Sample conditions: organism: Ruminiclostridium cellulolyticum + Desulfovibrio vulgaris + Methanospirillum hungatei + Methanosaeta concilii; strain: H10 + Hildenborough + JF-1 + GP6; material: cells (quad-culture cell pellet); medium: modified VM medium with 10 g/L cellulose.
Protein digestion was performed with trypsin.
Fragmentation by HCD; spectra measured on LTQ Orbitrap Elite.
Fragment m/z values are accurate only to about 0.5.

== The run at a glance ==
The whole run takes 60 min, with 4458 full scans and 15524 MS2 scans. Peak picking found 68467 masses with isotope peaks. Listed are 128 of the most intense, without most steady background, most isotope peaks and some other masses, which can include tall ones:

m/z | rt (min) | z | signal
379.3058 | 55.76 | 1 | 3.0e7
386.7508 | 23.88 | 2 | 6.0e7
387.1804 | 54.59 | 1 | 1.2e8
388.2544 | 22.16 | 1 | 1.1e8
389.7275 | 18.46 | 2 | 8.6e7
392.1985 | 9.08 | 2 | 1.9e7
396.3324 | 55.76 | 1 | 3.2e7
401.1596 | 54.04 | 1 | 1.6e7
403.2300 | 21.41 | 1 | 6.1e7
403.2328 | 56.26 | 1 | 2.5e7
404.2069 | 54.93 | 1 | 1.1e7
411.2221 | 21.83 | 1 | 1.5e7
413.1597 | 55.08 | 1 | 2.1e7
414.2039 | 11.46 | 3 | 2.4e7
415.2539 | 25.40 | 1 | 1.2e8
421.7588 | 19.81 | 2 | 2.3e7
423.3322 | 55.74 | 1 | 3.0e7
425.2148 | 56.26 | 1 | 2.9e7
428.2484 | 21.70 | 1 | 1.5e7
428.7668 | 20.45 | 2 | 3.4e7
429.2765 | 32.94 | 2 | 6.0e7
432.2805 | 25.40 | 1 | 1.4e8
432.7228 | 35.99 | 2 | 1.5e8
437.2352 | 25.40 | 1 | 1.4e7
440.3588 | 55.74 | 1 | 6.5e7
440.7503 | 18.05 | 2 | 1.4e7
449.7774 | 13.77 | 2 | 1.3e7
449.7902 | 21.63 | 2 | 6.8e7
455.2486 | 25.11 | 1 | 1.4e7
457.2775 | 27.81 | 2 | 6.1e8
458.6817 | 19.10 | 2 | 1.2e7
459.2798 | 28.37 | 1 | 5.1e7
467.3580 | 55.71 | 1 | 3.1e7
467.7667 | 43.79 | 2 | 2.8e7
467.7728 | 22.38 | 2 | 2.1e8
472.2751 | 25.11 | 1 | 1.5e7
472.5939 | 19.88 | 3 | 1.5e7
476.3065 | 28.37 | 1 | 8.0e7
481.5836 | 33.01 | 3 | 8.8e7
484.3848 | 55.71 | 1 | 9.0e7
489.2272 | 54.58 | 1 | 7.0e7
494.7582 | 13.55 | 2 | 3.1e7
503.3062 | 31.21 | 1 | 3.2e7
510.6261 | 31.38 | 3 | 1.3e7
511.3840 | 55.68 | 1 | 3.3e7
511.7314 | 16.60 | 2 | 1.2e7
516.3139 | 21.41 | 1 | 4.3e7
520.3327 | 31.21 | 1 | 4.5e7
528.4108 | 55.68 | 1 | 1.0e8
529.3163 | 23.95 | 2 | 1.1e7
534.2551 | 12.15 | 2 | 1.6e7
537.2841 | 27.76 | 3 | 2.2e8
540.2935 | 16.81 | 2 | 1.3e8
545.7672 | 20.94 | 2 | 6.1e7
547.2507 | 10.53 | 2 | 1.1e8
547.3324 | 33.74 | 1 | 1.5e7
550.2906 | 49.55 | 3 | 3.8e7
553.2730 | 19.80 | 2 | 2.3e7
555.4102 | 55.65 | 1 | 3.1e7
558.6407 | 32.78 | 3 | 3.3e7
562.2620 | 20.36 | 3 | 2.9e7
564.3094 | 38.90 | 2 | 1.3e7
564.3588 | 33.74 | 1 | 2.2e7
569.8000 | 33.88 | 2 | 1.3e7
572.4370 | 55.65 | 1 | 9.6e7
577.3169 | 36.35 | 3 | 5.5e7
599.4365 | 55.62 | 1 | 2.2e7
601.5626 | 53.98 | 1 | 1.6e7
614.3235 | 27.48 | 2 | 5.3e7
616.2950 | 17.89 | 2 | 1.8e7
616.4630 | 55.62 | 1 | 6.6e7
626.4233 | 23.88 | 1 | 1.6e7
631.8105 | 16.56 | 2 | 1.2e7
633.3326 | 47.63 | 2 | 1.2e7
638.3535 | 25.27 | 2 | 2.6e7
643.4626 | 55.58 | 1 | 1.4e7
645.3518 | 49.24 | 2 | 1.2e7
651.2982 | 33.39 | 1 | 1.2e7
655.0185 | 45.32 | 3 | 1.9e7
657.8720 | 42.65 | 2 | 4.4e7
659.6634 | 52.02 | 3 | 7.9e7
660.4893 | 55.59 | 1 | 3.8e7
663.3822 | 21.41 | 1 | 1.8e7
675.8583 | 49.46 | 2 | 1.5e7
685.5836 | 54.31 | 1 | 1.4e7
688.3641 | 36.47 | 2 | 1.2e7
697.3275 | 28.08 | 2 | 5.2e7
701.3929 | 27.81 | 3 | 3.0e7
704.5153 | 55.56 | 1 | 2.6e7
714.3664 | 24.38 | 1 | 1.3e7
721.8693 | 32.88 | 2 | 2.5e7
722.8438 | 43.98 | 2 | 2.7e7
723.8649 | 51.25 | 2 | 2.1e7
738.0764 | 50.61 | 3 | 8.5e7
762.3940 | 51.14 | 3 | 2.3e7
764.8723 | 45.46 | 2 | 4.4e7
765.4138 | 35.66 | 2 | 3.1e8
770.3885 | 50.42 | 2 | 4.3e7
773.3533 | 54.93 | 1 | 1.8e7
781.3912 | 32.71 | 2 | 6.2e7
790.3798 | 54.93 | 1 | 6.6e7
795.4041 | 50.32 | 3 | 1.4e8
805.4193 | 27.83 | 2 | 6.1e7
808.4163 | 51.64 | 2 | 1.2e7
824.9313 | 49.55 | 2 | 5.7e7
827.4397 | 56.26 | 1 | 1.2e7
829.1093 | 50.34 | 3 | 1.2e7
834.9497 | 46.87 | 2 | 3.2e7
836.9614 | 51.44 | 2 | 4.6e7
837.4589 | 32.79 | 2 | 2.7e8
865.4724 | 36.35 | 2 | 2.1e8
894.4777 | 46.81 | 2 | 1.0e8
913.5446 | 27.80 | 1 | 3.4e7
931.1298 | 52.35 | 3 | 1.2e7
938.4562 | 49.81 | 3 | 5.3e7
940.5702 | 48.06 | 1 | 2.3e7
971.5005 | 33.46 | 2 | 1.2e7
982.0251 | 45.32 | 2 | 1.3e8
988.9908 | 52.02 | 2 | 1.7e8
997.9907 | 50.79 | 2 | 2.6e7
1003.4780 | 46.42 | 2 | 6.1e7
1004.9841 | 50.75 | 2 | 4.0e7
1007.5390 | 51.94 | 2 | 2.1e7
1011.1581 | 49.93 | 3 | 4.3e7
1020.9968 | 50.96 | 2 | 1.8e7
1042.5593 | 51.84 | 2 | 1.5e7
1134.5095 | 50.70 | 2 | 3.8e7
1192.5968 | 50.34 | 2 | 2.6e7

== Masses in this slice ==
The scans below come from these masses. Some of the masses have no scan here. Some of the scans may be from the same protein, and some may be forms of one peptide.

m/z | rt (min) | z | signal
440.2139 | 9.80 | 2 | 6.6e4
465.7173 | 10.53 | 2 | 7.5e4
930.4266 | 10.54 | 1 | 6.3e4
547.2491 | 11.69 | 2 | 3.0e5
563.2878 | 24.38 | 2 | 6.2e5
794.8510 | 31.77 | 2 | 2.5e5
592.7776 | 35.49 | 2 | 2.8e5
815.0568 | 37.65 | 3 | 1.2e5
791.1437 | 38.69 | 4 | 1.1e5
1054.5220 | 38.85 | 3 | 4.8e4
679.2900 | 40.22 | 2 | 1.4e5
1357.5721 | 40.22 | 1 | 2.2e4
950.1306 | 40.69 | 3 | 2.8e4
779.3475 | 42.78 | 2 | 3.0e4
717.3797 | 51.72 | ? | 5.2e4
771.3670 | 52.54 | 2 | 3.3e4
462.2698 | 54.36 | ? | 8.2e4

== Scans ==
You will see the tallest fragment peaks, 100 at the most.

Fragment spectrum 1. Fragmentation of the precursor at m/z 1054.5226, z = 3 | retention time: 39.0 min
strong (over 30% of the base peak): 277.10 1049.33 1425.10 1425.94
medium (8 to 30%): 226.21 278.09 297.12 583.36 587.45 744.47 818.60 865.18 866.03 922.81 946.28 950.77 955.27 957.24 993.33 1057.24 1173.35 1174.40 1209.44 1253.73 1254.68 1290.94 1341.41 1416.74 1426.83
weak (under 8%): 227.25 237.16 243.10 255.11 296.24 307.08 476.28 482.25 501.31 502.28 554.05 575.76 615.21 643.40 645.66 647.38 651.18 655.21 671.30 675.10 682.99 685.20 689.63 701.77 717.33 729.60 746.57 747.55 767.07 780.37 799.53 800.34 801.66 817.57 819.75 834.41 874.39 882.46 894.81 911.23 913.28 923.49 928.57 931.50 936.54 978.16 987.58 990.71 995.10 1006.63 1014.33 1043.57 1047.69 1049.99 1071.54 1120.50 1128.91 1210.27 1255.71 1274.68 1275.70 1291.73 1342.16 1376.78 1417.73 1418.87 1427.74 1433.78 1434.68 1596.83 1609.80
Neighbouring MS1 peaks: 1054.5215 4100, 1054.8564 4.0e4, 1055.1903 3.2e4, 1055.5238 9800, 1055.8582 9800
Likeliest peptide: ANKPATYAPEFQDPSKYPSPLDTSQPVGR - 0.90
Fragment annotation: b3-H2O at 296.24; b3-NH3 at 297.12; b5 at 482.25; b6 at 583.36; y6 at 643.40; y7 at 744.47; b7 at 746.57; b8-H2O at 799.53; b8 at 817.57; y16++ at 865.18; y17++ at 922.81; b17++ at 955.27; b10 at 1043.57; y21++ at 1173.35; b22++ at 1209.44; y12 at 1253.73; y12 iso1 at 1254.68; y13 at 1416.74; y13 iso1 at 1417.73; y26++ at 1425.10; b13 at 1433.78; b13 iso1 at 1434.68

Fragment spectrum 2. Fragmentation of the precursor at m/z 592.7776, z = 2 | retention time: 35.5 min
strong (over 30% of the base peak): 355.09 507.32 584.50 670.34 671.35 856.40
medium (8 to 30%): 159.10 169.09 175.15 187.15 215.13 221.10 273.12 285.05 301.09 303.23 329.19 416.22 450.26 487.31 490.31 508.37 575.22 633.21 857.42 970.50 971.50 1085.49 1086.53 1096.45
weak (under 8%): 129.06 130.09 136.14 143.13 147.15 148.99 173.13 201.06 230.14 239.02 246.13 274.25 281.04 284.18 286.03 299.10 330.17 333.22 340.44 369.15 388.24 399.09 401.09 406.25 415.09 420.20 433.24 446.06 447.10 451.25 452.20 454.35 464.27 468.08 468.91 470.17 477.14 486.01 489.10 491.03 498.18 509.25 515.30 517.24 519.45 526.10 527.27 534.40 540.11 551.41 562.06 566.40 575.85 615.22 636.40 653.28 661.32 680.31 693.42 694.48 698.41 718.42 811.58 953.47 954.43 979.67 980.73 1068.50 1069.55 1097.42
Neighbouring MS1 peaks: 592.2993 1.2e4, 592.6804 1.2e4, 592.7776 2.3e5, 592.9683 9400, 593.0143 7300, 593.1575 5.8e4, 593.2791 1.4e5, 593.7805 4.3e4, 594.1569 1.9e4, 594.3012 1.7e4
Likeliest peptide: VDNWYGFGAR - 0.99
Fragment annotation: imm Y at 136.14; imm W at 159.10; y1 at 175.15; a2 at 187.15; b2 at 215.13; y2 at 246.13; a3 at 301.09; y3 at 303.23; b3 at 329.19; y4-NH3 at 433.24; y4 at 450.26; y4 iso1 at 451.25; a4 at 487.31; y5-NH3 at 490.31; b4-NH3 at 498.18; y5 at 507.32; y5 iso1 at 508.37; b4 at 515.30; y6-NH3 at 653.28; b5-NH3 at 661.32; y6 at 670.34; y6 iso1 at 671.35; y7 at 856.40; y7 iso1 at 857.42; y8-NH3 at 953.47; y8-NH3 iso1 at 954.43; y8 at 970.50; y8 iso1 at 971.50; y9-NH3 at 1068.50; y9-NH3 iso1 at 1069.55; y9 at 1085.49; y9 iso1 at 1086.53

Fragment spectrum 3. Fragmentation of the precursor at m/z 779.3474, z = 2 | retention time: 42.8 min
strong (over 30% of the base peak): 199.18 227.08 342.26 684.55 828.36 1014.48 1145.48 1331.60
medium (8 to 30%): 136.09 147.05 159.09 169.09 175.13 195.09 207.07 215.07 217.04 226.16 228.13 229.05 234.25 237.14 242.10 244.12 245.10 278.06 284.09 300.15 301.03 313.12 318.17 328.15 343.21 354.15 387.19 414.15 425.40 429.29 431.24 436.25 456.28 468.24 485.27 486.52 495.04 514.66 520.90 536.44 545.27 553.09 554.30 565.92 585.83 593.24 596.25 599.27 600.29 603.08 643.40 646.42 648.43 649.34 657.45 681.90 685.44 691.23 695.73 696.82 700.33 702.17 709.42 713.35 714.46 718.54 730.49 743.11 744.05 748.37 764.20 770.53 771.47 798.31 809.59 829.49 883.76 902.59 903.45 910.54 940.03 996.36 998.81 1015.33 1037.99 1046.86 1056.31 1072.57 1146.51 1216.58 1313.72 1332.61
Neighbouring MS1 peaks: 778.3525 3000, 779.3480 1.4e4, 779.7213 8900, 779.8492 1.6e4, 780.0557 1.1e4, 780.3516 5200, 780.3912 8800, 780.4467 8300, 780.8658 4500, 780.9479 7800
Likeliest peptide: LLDAMWN(+0.98)NYSDSK - 0.70; LLDAMWNN(+0.98)YSDSK - 0.30
Fragment annotation (top candidate): imm Y at 136.09; y1 at 147.05; imm W at 159.09; a2 at 199.18; b2 at 227.08; y2 at 234.25; b3 at 342.26; y4 at 436.25; y5 at 599.27; y5 iso1 at 600.29; y6 at 713.35; y6 iso1 at 714.46; b6 at 730.49; parent-H2O++ at 770.53; y7 at 828.36; y7 iso1 at 829.49; y8 at 1014.48; y8 iso1 at 1015.33; y9 at 1145.48; y9 iso1 at 1146.51; y10 at 1216.58; y11 at 1331.60; y11 iso1 at 1332.61

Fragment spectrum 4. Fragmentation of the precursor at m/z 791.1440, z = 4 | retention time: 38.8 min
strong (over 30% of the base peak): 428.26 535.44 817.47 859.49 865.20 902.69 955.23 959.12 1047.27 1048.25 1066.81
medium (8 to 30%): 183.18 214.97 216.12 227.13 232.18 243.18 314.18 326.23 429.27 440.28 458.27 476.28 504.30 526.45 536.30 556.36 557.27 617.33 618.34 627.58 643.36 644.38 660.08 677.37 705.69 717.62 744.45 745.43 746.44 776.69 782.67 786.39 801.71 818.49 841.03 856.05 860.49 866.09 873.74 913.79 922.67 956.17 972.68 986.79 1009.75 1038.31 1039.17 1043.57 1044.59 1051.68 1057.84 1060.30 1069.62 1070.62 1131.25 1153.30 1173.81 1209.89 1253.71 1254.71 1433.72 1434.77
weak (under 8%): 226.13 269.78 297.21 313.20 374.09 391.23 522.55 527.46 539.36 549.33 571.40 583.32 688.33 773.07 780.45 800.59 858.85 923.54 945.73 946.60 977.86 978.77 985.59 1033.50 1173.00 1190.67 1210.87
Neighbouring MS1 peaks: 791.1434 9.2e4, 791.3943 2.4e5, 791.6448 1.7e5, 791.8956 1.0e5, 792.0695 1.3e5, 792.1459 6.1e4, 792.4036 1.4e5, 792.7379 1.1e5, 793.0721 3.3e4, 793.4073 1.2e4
The same neutral mass as scan 1, in a different charge state and at about the same time. The peaks in common include scan 1's b17++, b22++, y6, y7, y12, y16++, y17++ and y21++.
Likeliest peptide: ANKPATYAPEFQDPSKYPSPLDTSQPVGR - 0.99
Fragment annotation: y2 at 232.18; b3-NH3 at 297.21; y3-H2O at 313.20; b3 at 314.18; y4 at 428.26; y4 iso1 at 429.27; b10++ at 522.55; y10++ at 535.44; y5-NH3 at 539.36; y5 at 556.36; y5 iso1 at 557.27; b6 at 583.32; y12++ at 627.58; y6 at 643.36; y6 iso1 at 644.38; b12++ at 660.08; b13++ at 717.62; y7 at 744.45; y14++ at 773.07; b8 at 817.47; b8 iso1 at 818.49; y8 at 859.49; y8 iso1 at 860.49; y16++ at 865.20; b16++ at 873.74; y17++ at 922.67; b17++ at 955.23; y9 at 972.68; y18++ at 986.79; b10 at 1043.57; b10 iso1 at 1044.59; b19++ at 1047.27; y19++ at 1060.30; y10 at 1069.62; y10 iso1 at 1070.62; y21++ at 1173.00; b11 at 1190.67; b22++ at 1209.89; y12 at 1253.71; y12 iso1 at 1254.71; b13 at 1433.72; b13 iso1 at 1434.77

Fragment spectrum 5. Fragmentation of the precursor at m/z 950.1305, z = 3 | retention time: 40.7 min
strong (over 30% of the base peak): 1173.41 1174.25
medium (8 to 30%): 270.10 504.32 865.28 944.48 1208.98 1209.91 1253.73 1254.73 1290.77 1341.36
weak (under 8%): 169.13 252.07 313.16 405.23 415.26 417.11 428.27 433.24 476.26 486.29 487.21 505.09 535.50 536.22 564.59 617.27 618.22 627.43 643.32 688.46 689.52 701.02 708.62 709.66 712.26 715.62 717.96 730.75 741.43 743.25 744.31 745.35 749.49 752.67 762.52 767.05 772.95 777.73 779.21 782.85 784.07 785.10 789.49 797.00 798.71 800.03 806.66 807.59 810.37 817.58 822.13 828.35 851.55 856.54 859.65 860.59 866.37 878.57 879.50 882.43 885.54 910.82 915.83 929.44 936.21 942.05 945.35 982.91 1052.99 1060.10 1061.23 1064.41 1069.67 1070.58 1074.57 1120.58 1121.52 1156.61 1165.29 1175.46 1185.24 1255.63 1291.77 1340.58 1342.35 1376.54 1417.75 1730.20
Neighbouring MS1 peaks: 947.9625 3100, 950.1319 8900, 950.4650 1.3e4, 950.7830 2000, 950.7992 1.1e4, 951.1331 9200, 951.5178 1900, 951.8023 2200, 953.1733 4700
Compared with scan 1, the neutral mass is about 313.18 Da lighter. Recurring here: that scan's y6, y12, y16++ and y21++. Moved by the same mass: that scan's b5 to 169.13 (b2 here), b6 to 270.10 (b3 here), b7 to 433.24 (b4 here), b8 to 504.32 (b5 here), b13 to 1120.58 (b10 here).
Likeliest peptide: PATYAPEFQDPSKYPSPLDTSQPVGR - 0.99
Fragment annotation: b2 at 169.13; b3 at 270.10; b4-H2O at 415.26; y4 at 428.27; b4 at 433.24; b5-H2O at 486.29; b5 at 504.32; y6 at 643.32; y14++ at 772.95; y16++ at 865.28; parent-H2O+++ at 944.48; b19++ at 1052.99; y19++ at 1060.10; y10 at 1069.67; b10 at 1120.58; y11 at 1156.61; y21++ at 1173.41; y22++ at 1208.98; y12 at 1253.73; y12 iso1 at 1254.73

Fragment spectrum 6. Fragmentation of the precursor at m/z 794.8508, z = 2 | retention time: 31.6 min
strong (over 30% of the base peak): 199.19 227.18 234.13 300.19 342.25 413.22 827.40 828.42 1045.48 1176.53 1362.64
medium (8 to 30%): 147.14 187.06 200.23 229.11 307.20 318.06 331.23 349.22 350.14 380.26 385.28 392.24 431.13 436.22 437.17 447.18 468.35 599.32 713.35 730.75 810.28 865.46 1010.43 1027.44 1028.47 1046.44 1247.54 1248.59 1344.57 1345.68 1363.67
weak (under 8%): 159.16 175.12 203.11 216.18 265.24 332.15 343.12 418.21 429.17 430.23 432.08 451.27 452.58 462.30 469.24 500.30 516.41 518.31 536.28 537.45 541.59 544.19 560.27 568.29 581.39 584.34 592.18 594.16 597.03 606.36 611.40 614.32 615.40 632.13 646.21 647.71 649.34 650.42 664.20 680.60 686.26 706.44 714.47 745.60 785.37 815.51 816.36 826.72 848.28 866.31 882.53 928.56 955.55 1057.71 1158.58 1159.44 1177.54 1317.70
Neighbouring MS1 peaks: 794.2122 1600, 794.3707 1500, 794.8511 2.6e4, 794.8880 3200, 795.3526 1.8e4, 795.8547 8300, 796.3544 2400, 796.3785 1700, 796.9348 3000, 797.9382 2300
Likeliest peptide: none found

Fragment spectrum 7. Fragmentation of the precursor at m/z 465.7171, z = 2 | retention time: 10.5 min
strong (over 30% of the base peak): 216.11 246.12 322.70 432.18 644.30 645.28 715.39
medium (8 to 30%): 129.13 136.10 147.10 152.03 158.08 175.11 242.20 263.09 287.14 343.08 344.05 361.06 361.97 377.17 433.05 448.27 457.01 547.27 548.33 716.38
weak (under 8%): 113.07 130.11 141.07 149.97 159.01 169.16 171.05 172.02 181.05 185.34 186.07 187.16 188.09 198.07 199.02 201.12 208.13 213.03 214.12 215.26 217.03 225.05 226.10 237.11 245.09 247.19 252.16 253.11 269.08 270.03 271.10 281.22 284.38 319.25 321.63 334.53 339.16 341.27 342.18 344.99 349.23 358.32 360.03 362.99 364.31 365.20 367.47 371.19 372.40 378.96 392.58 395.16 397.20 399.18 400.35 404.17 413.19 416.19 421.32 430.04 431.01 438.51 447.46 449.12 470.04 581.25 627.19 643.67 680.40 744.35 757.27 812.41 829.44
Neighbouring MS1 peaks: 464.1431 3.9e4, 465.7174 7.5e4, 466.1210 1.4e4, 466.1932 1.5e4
Likeliest peptide: TNAPDADAR - 0.99
Fragment annotation: y1-NH3 at 158.08; y1 at 175.11; a2 at 188.09; b2-H2O at 198.07; b2-NH3 at 199.02; b2 at 216.11; y2 at 246.12; b3-H2O at 269.08; b3-NH3 at 270.03; b3 at 287.14; y6++ at 322.70; y3-H2O at 343.08; y3 at 361.06; y4 at 432.18; y4 iso1 at 433.05; parent-H2O++ at 457.01; y5 at 547.27; y5 iso1 at 548.33; y6 at 644.30; y6 iso1 at 645.28; y7 at 715.39; y7 iso1 at 716.38; y8 at 829.44

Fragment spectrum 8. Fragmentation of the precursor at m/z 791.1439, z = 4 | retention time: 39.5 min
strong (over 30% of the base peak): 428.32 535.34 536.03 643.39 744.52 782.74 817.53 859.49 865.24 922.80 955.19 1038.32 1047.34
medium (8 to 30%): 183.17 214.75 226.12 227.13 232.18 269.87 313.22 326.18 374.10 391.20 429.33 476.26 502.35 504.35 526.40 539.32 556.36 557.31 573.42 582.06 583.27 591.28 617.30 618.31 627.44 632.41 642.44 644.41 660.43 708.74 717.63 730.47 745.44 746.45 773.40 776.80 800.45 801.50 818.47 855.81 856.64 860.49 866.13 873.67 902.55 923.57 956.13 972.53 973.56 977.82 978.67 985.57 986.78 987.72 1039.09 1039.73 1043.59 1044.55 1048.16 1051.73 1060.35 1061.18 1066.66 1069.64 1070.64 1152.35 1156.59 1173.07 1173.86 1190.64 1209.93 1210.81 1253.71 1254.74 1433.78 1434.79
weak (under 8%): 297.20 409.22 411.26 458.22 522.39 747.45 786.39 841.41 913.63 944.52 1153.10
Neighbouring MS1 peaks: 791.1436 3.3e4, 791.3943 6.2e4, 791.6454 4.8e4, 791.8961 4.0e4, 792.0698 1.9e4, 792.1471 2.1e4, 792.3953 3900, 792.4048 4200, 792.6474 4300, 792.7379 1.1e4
Same precursor as scan 4. Shared peaks include that scan's y10++, y12, y12++, y16++, y17++, y18++, y19++ and y21++.
Likeliest peptide: ANKPATYAPEFQDPSKYPSPLDTSQPVGR - 0.99
Fragment annotation: y4++ at 214.75; y2 at 232.18; b3-NH3 at 297.20; y3-H2O at 313.22; b8++ at 409.22; y4 at 428.32; y4 iso1 at 429.33; b9++ at 458.22; b10++ at 522.39; y10++ at 535.34; y5-NH3 at 539.32; y5 at 556.36; y5 iso1 at 557.31; y12++ at 627.44; y6 at 643.39; y6 iso1 at 644.41; b13++ at 717.63; y7 at 744.52; y7 iso1 at 745.44; b7 at 746.45; b7 iso1 at 747.45; y21+++ at 782.74; b8 at 817.53; b8 iso1 at 818.47; y8-H2O at 841.41; y8 at 859.49; y8 iso1 at 860.49; y16++ at 865.24; b16++ at 873.67; y17-H2O++ at 913.63; y17++ at 922.80; b17++ at 955.19; y9 at 972.53; y9 iso1 at 973.56; y18++ at 986.78; b19-H2O++ at 1038.32; b10 at 1043.59; b10 iso1 at 1044.55; b19++ at 1047.34; y19++ at 1060.35; y10 at 1069.64; y10 iso1 at 1070.64; b21++ at 1152.35; y11 at 1156.59; y21++ at 1173.07; b11 at 1190.64; b22++ at 1209.93; y12 at 1253.71; y12 iso1 at 1254.74; b13 at 1433.78; b13 iso1 at 1434.79

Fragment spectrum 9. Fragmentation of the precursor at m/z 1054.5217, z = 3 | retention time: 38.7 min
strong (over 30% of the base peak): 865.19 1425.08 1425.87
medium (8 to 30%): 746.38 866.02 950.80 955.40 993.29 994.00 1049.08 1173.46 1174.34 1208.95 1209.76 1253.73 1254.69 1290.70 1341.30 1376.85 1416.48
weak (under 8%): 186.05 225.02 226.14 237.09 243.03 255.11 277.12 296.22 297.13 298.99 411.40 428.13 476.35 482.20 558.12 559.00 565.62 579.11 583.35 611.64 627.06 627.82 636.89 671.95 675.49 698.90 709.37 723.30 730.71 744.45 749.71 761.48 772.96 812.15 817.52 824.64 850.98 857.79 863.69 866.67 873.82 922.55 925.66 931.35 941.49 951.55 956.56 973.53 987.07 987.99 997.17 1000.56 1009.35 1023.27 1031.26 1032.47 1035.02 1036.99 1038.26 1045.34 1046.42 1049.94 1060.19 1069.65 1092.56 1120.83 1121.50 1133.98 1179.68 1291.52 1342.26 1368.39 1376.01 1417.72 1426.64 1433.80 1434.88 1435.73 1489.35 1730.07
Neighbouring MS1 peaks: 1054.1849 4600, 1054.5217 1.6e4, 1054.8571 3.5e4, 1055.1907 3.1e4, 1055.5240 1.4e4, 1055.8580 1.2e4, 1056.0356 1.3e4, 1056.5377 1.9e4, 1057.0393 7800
The same precursor as scan 1 and at about the same time. Shared peaks include that scan's b7, b8, b13, y7, y12, y16++, y17++ and y26++.
Likeliest peptide: ANKPATYAPEFQDPSKYPSPLDTSQPVGR - 0.99
Fragment annotation: b2 at 186.05; b3-H2O at 296.22; b3-NH3 at 297.13; y4 at 428.13; b5 at 482.20; b6 at 583.35; y7 at 744.45; b7 at 746.38; y14++ at 772.96; b8 at 817.52; y16++ at 865.19; y17++ at 922.55; b17++ or y9-NH3 at 955.40; y27+++ at 993.29; y19++ at 1060.19; y10 at 1069.65; y21++ or b11-NH3 at 1173.46; y22++ at 1208.95; y12 at 1253.73; y12 iso1 at 1254.69; y26++ at 1425.08; b13 at 1433.80; b13 iso1 at 1434.88

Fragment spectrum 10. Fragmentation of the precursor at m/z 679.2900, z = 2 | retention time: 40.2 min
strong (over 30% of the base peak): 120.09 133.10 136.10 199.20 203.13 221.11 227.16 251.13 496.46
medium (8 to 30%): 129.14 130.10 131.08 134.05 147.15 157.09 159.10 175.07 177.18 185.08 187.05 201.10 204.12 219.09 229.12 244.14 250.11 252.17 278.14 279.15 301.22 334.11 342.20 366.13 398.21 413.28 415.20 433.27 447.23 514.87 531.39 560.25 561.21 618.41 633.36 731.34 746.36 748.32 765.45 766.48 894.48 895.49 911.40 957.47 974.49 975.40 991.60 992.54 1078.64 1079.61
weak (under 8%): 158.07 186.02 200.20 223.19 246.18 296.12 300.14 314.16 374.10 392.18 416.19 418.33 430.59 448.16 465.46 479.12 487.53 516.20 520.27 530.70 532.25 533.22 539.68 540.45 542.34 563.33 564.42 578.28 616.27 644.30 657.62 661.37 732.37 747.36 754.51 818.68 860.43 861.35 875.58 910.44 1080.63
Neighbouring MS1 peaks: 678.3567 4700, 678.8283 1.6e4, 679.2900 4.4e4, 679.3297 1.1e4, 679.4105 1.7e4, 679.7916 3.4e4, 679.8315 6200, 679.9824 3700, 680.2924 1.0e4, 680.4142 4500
Likeliest peptide: LLDAM(+15.99)WNNYSD - 0.99
Fragment annotation: y1 at 134.05; imm Y at 136.10; imm W at 159.10; a2 at 199.20; y2 at 221.11; b2 at 227.16; a3 at 314.16; b3 at 342.20; y3-H2O at 366.13; b4 at 413.28; b5-H2O at 542.34; b5 at 560.25; b6 at 746.36; b6 iso1 at 747.36; b7 at 860.43; b8-NH3 at 957.47; b8 at 974.49; b8 iso1 at 975.40

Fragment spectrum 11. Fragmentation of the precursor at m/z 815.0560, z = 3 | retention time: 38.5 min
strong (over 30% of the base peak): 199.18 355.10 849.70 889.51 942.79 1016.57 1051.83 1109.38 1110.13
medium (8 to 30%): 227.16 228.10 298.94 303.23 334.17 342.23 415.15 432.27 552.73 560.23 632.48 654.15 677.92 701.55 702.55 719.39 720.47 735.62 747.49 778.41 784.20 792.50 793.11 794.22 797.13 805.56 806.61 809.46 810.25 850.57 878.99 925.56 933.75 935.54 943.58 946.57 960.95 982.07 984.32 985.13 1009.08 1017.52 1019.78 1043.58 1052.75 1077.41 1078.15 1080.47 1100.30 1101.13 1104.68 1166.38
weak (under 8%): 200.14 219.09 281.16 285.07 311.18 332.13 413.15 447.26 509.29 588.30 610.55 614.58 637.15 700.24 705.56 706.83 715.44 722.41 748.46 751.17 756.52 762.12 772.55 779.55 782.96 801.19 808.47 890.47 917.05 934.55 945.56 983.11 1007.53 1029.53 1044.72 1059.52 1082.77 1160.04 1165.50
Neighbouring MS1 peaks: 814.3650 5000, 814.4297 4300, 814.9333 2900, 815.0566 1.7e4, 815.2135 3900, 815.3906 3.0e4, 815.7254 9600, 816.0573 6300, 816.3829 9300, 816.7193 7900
Compared with scan 10, the neutral mass is about 1085.58 Da heavier. The peaks in common include that scan's b2, b3, b4 and b5.
Likeliest peptide: LLDAM(+15.99)WNNYSDSKGISTVEQR - 0.99
Fragment annotation: a2 at 199.18; b2 at 227.16; y2 at 303.23; b3 at 342.23; b4 at 413.15; y3-NH3 at 415.15; y3 at 432.27; y9++ at 509.29; y10++ at 552.73; b5 at 560.23; y11++ at 610.55; y5 at 632.48; y12++ at 654.15; y17+++ at 677.92; y18+++ or y6-H2O at 701.55; y6 at 719.39; y13++ at 735.62; y14++ at 792.50; parent-H2O+++ at 809.46; y15++ at 849.70; y8 at 889.51; y8 iso1 at 890.47; y16++ at 942.79; y18++ at 1051.83; y10 at 1104.68; y19++ at 1109.38; y20++ at 1165.50

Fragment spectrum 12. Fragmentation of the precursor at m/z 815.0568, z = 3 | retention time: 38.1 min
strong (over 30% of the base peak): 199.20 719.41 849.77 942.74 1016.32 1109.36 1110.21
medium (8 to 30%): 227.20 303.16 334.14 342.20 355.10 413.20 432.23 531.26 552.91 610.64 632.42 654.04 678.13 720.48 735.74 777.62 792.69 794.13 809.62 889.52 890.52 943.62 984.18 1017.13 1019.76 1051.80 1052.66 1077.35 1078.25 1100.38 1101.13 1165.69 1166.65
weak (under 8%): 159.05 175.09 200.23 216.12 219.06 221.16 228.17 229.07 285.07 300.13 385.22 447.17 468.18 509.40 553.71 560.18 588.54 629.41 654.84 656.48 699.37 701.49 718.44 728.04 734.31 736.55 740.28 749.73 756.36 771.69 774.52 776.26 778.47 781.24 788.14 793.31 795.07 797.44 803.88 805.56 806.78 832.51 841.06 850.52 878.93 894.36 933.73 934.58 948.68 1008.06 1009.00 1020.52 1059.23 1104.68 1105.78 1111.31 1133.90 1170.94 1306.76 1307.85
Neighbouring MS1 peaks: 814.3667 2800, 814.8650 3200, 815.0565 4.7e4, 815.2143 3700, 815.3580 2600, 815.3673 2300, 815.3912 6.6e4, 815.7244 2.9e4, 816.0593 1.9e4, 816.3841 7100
Same precursor as scan 11 and at about the same time. The peaks in common include that scan's y12++, y13++, y14++, y15++, y16++, y18++, y19++ and y20++.
Likeliest peptide: LLDAM(+15.99)WNNYSDSKGISTVEQR - 0.99
Fragment annotation: imm W at 159.05; y1 at 175.09; a2 at 199.20; b2 at 227.20; y2 at 303.16; b3 at 342.20; b4 at 413.20; y3 at 432.23; y4 at 531.26; y10++ at 552.91; y11++ at 610.64; y5 at 632.42; y12++ at 654.04; y6 at 719.41; y6 iso1 at 720.48; y13++ at 735.74; y20+++ or b13++ at 777.62; y14++ at 792.69; y7 at 832.51; y15++ at 849.77; y8 at 889.52; y8 iso1 at 890.52; y16++ at 942.74; y17++ at 1016.32; y18++ at 1051.80; y10 at 1104.68; y10 iso1 at 1105.78; y19++ at 1109.36; y20++ at 1165.69; y12 at 1306.76; y12 iso1 at 1307.85

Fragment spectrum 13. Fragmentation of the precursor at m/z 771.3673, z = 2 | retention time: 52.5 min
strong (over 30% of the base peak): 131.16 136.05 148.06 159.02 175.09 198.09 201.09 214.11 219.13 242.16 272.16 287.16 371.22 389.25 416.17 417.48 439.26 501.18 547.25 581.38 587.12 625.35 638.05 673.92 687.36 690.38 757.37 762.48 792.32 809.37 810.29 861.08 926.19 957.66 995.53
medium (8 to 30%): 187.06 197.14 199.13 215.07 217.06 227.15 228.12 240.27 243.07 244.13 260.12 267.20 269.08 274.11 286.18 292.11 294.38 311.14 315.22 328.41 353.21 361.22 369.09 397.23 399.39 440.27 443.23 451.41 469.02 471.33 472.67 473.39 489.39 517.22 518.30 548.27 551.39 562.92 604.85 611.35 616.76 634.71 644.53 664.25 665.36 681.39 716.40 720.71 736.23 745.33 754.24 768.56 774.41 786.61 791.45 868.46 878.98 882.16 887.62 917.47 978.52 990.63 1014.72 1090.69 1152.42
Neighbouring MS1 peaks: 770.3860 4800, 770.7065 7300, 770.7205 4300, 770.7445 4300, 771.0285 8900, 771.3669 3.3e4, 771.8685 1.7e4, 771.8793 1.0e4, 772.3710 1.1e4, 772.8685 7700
Likeliest peptide: QLEFYQWLQSAE - 0.99
Fragment annotation: imm Y at 136.05; y1 at 148.06; imm W at 159.02; a2 at 214.11; y2 at 219.13; b2 at 242.16; b3-H2O at 353.21; b3 at 371.22; b4 at 518.30; y5 at 547.25; y5 iso1 at 548.27; b5-NH3 at 664.25; b5 at 681.39; parent-H2O++ at 762.48; b6-H2O at 791.45; b6 at 809.37; b7 at 995.53

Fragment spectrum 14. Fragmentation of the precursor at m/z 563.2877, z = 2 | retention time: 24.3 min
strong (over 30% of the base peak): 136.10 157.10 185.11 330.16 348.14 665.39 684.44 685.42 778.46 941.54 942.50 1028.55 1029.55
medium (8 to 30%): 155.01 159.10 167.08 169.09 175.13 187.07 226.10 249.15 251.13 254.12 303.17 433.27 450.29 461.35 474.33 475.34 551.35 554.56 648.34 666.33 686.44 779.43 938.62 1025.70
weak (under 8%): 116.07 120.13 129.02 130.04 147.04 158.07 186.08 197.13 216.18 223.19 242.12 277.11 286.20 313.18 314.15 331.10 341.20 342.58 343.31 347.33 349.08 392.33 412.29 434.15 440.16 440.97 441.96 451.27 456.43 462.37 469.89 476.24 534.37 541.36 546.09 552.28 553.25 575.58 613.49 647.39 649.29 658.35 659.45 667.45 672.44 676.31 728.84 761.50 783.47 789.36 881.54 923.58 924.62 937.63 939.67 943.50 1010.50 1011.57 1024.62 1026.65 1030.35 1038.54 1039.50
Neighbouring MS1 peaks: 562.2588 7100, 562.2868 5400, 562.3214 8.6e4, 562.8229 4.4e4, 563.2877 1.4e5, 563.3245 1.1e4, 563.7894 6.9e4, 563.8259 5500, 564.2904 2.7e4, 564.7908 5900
Likeliest peptide: PSYINTFQR - 0.99
Fragment annotation: imm F at 120.13; imm Y at 136.10; a2 at 157.10; b2-H2O at 167.08; y1 at 175.13; b2 at 185.11; y2-NH3 at 286.20; y2 at 303.17; b3-H2O at 330.16; b3 at 348.14; y3-NH3 or a4 at 433.27; y3 at 450.29; y3 iso1 at 451.27; b4 at 461.35; y4-NH3 at 534.37; y4 at 551.35; y4 iso1 at 552.28; parent-H2O++ at 554.56; y5-H2O at 647.39; y5-NH3 or a6 at 648.34; b6-H2O at 658.35; y5 at 665.39; y5 iso1 at 666.33; b6 at 676.31; y6-NH3 at 761.50; y6 at 778.46; y6 iso1 at 779.43; y7 at 941.54; y7 iso1 at 942.50; y8-H2O at 1010.50; y8 at 1028.55; y8 iso1 at 1029.55

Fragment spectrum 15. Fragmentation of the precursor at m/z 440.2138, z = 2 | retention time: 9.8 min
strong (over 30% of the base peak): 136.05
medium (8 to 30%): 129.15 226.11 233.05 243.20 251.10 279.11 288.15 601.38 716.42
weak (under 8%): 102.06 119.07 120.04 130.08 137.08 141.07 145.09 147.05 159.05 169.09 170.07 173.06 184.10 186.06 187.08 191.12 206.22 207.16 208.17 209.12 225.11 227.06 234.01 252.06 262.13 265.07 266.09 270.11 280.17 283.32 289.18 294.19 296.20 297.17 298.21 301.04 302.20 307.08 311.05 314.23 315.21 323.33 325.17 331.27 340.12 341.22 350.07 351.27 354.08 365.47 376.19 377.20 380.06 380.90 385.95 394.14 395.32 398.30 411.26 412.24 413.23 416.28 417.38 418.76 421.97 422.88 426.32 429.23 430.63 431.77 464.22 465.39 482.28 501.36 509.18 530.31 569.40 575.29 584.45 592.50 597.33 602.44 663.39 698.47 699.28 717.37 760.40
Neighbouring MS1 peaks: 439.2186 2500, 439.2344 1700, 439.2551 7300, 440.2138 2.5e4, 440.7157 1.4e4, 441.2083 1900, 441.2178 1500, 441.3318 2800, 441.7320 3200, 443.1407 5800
Likeliest peptide: YDANKPAT - 0.99
Fragment annotation: y1 at 120.04; a2 at 251.10; y3-H2O at 270.11; b2 at 279.11; y3 at 288.15; b3 at 350.07; y4 at 416.28; y4 iso1 at 417.38; y5 at 530.31; y6 at 601.38; y6 iso1 at 602.44; y7 at 716.42; y7 iso1 at 717.37

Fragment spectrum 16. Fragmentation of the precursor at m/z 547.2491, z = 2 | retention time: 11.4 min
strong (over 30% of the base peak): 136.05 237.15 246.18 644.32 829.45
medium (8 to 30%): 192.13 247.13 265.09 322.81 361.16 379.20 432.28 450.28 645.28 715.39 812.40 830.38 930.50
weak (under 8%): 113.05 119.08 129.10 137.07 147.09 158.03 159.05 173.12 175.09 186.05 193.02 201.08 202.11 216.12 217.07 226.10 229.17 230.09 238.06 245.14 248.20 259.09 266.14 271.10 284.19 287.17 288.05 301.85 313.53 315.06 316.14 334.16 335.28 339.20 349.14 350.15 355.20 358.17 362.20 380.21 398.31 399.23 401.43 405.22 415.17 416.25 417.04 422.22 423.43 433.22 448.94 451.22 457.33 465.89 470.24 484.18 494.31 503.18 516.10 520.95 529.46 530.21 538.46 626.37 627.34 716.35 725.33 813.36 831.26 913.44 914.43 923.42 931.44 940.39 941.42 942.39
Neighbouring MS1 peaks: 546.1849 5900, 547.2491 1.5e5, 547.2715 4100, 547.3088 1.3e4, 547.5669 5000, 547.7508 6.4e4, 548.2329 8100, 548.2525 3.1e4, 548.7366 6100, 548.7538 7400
Compared with scan 7, the neutral mass is about 163.06 Da heavier. Recurring here: scan 7's y1, y2, y4, y6, y6++, y7 and y8. Shifted by that mass: scan 7's b2 to 379.20 (b3 here), b3 to 450.28 (b4 here).
Likeliest peptide: YTNAPDADAR - 0.99
Fragment annotation: y1-NH3 at 158.03; y1 at 175.09; a2 at 237.15; y2 at 246.18; b2 at 265.09; y6++ at 322.81; y7++ at 358.17; b3-H2O or y3 at 361.16; b3 at 379.20; b3 iso1 at 380.21; a4 at 422.22; y4 at 432.28; b4 at 450.28; b4 iso1 at 451.22; y9++ at 465.89; y6-NH3 at 627.34; y6 at 644.32; y7 at 715.39; y8-NH3 at 812.40; y8-NH3 iso1 at 813.36; y8 at 829.45; y9-NH3 at 913.44; y9-NH3 iso1 at 914.43; y9 at 930.50; y9 iso1 at 931.44

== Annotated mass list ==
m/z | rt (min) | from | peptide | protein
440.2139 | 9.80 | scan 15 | YDANKPAT | celCCF
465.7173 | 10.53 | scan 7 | TNAPDADAR | celCCF
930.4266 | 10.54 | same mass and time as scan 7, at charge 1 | TNAPDADAR | celCCF
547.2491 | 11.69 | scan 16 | YTNAPDADAR | celCCF
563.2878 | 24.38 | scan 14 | PSYINTFQR | celCCF
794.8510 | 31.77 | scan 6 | unknown | -
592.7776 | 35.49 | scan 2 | VDNWYGFGAR | celCCF
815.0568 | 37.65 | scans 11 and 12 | LLDAM(+15.99)WNNYSDSKGISTVEQR | celCCF
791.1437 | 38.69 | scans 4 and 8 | ANKPATYAPEFQDPSKYPSPLDTSQPVGR | celCCF
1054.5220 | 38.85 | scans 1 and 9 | ANKPATYAPEFQDPSKYPSPLDTSQPVGR | celCCF
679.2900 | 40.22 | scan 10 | LLDAM(+15.99)WNNYSD | celCCF
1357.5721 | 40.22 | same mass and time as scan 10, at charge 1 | LLDAM(+15.99)WNNYSD | celCCF
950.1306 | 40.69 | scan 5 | PATYAPEFQDPSKYPSPLDTSQPVGR | celCCF
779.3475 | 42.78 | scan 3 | LLDAMWN(+0.98)NYSDSK (site uncertain) | celCCF
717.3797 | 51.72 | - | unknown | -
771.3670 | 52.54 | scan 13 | QLEFYQWLQSAE | celCCF
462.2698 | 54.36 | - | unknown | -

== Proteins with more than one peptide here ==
- Scans 1, 2, 3, 4, 5, 7, 8, 9, 10, 11, 12, 13, 14, 15 and 16: 11 peptides of Endoglucanase F (celCCF, P37698). These scans cover residues 132-162, 187-196, 203-211, 254-263, 385-396 and 553-573 of its 722 residues.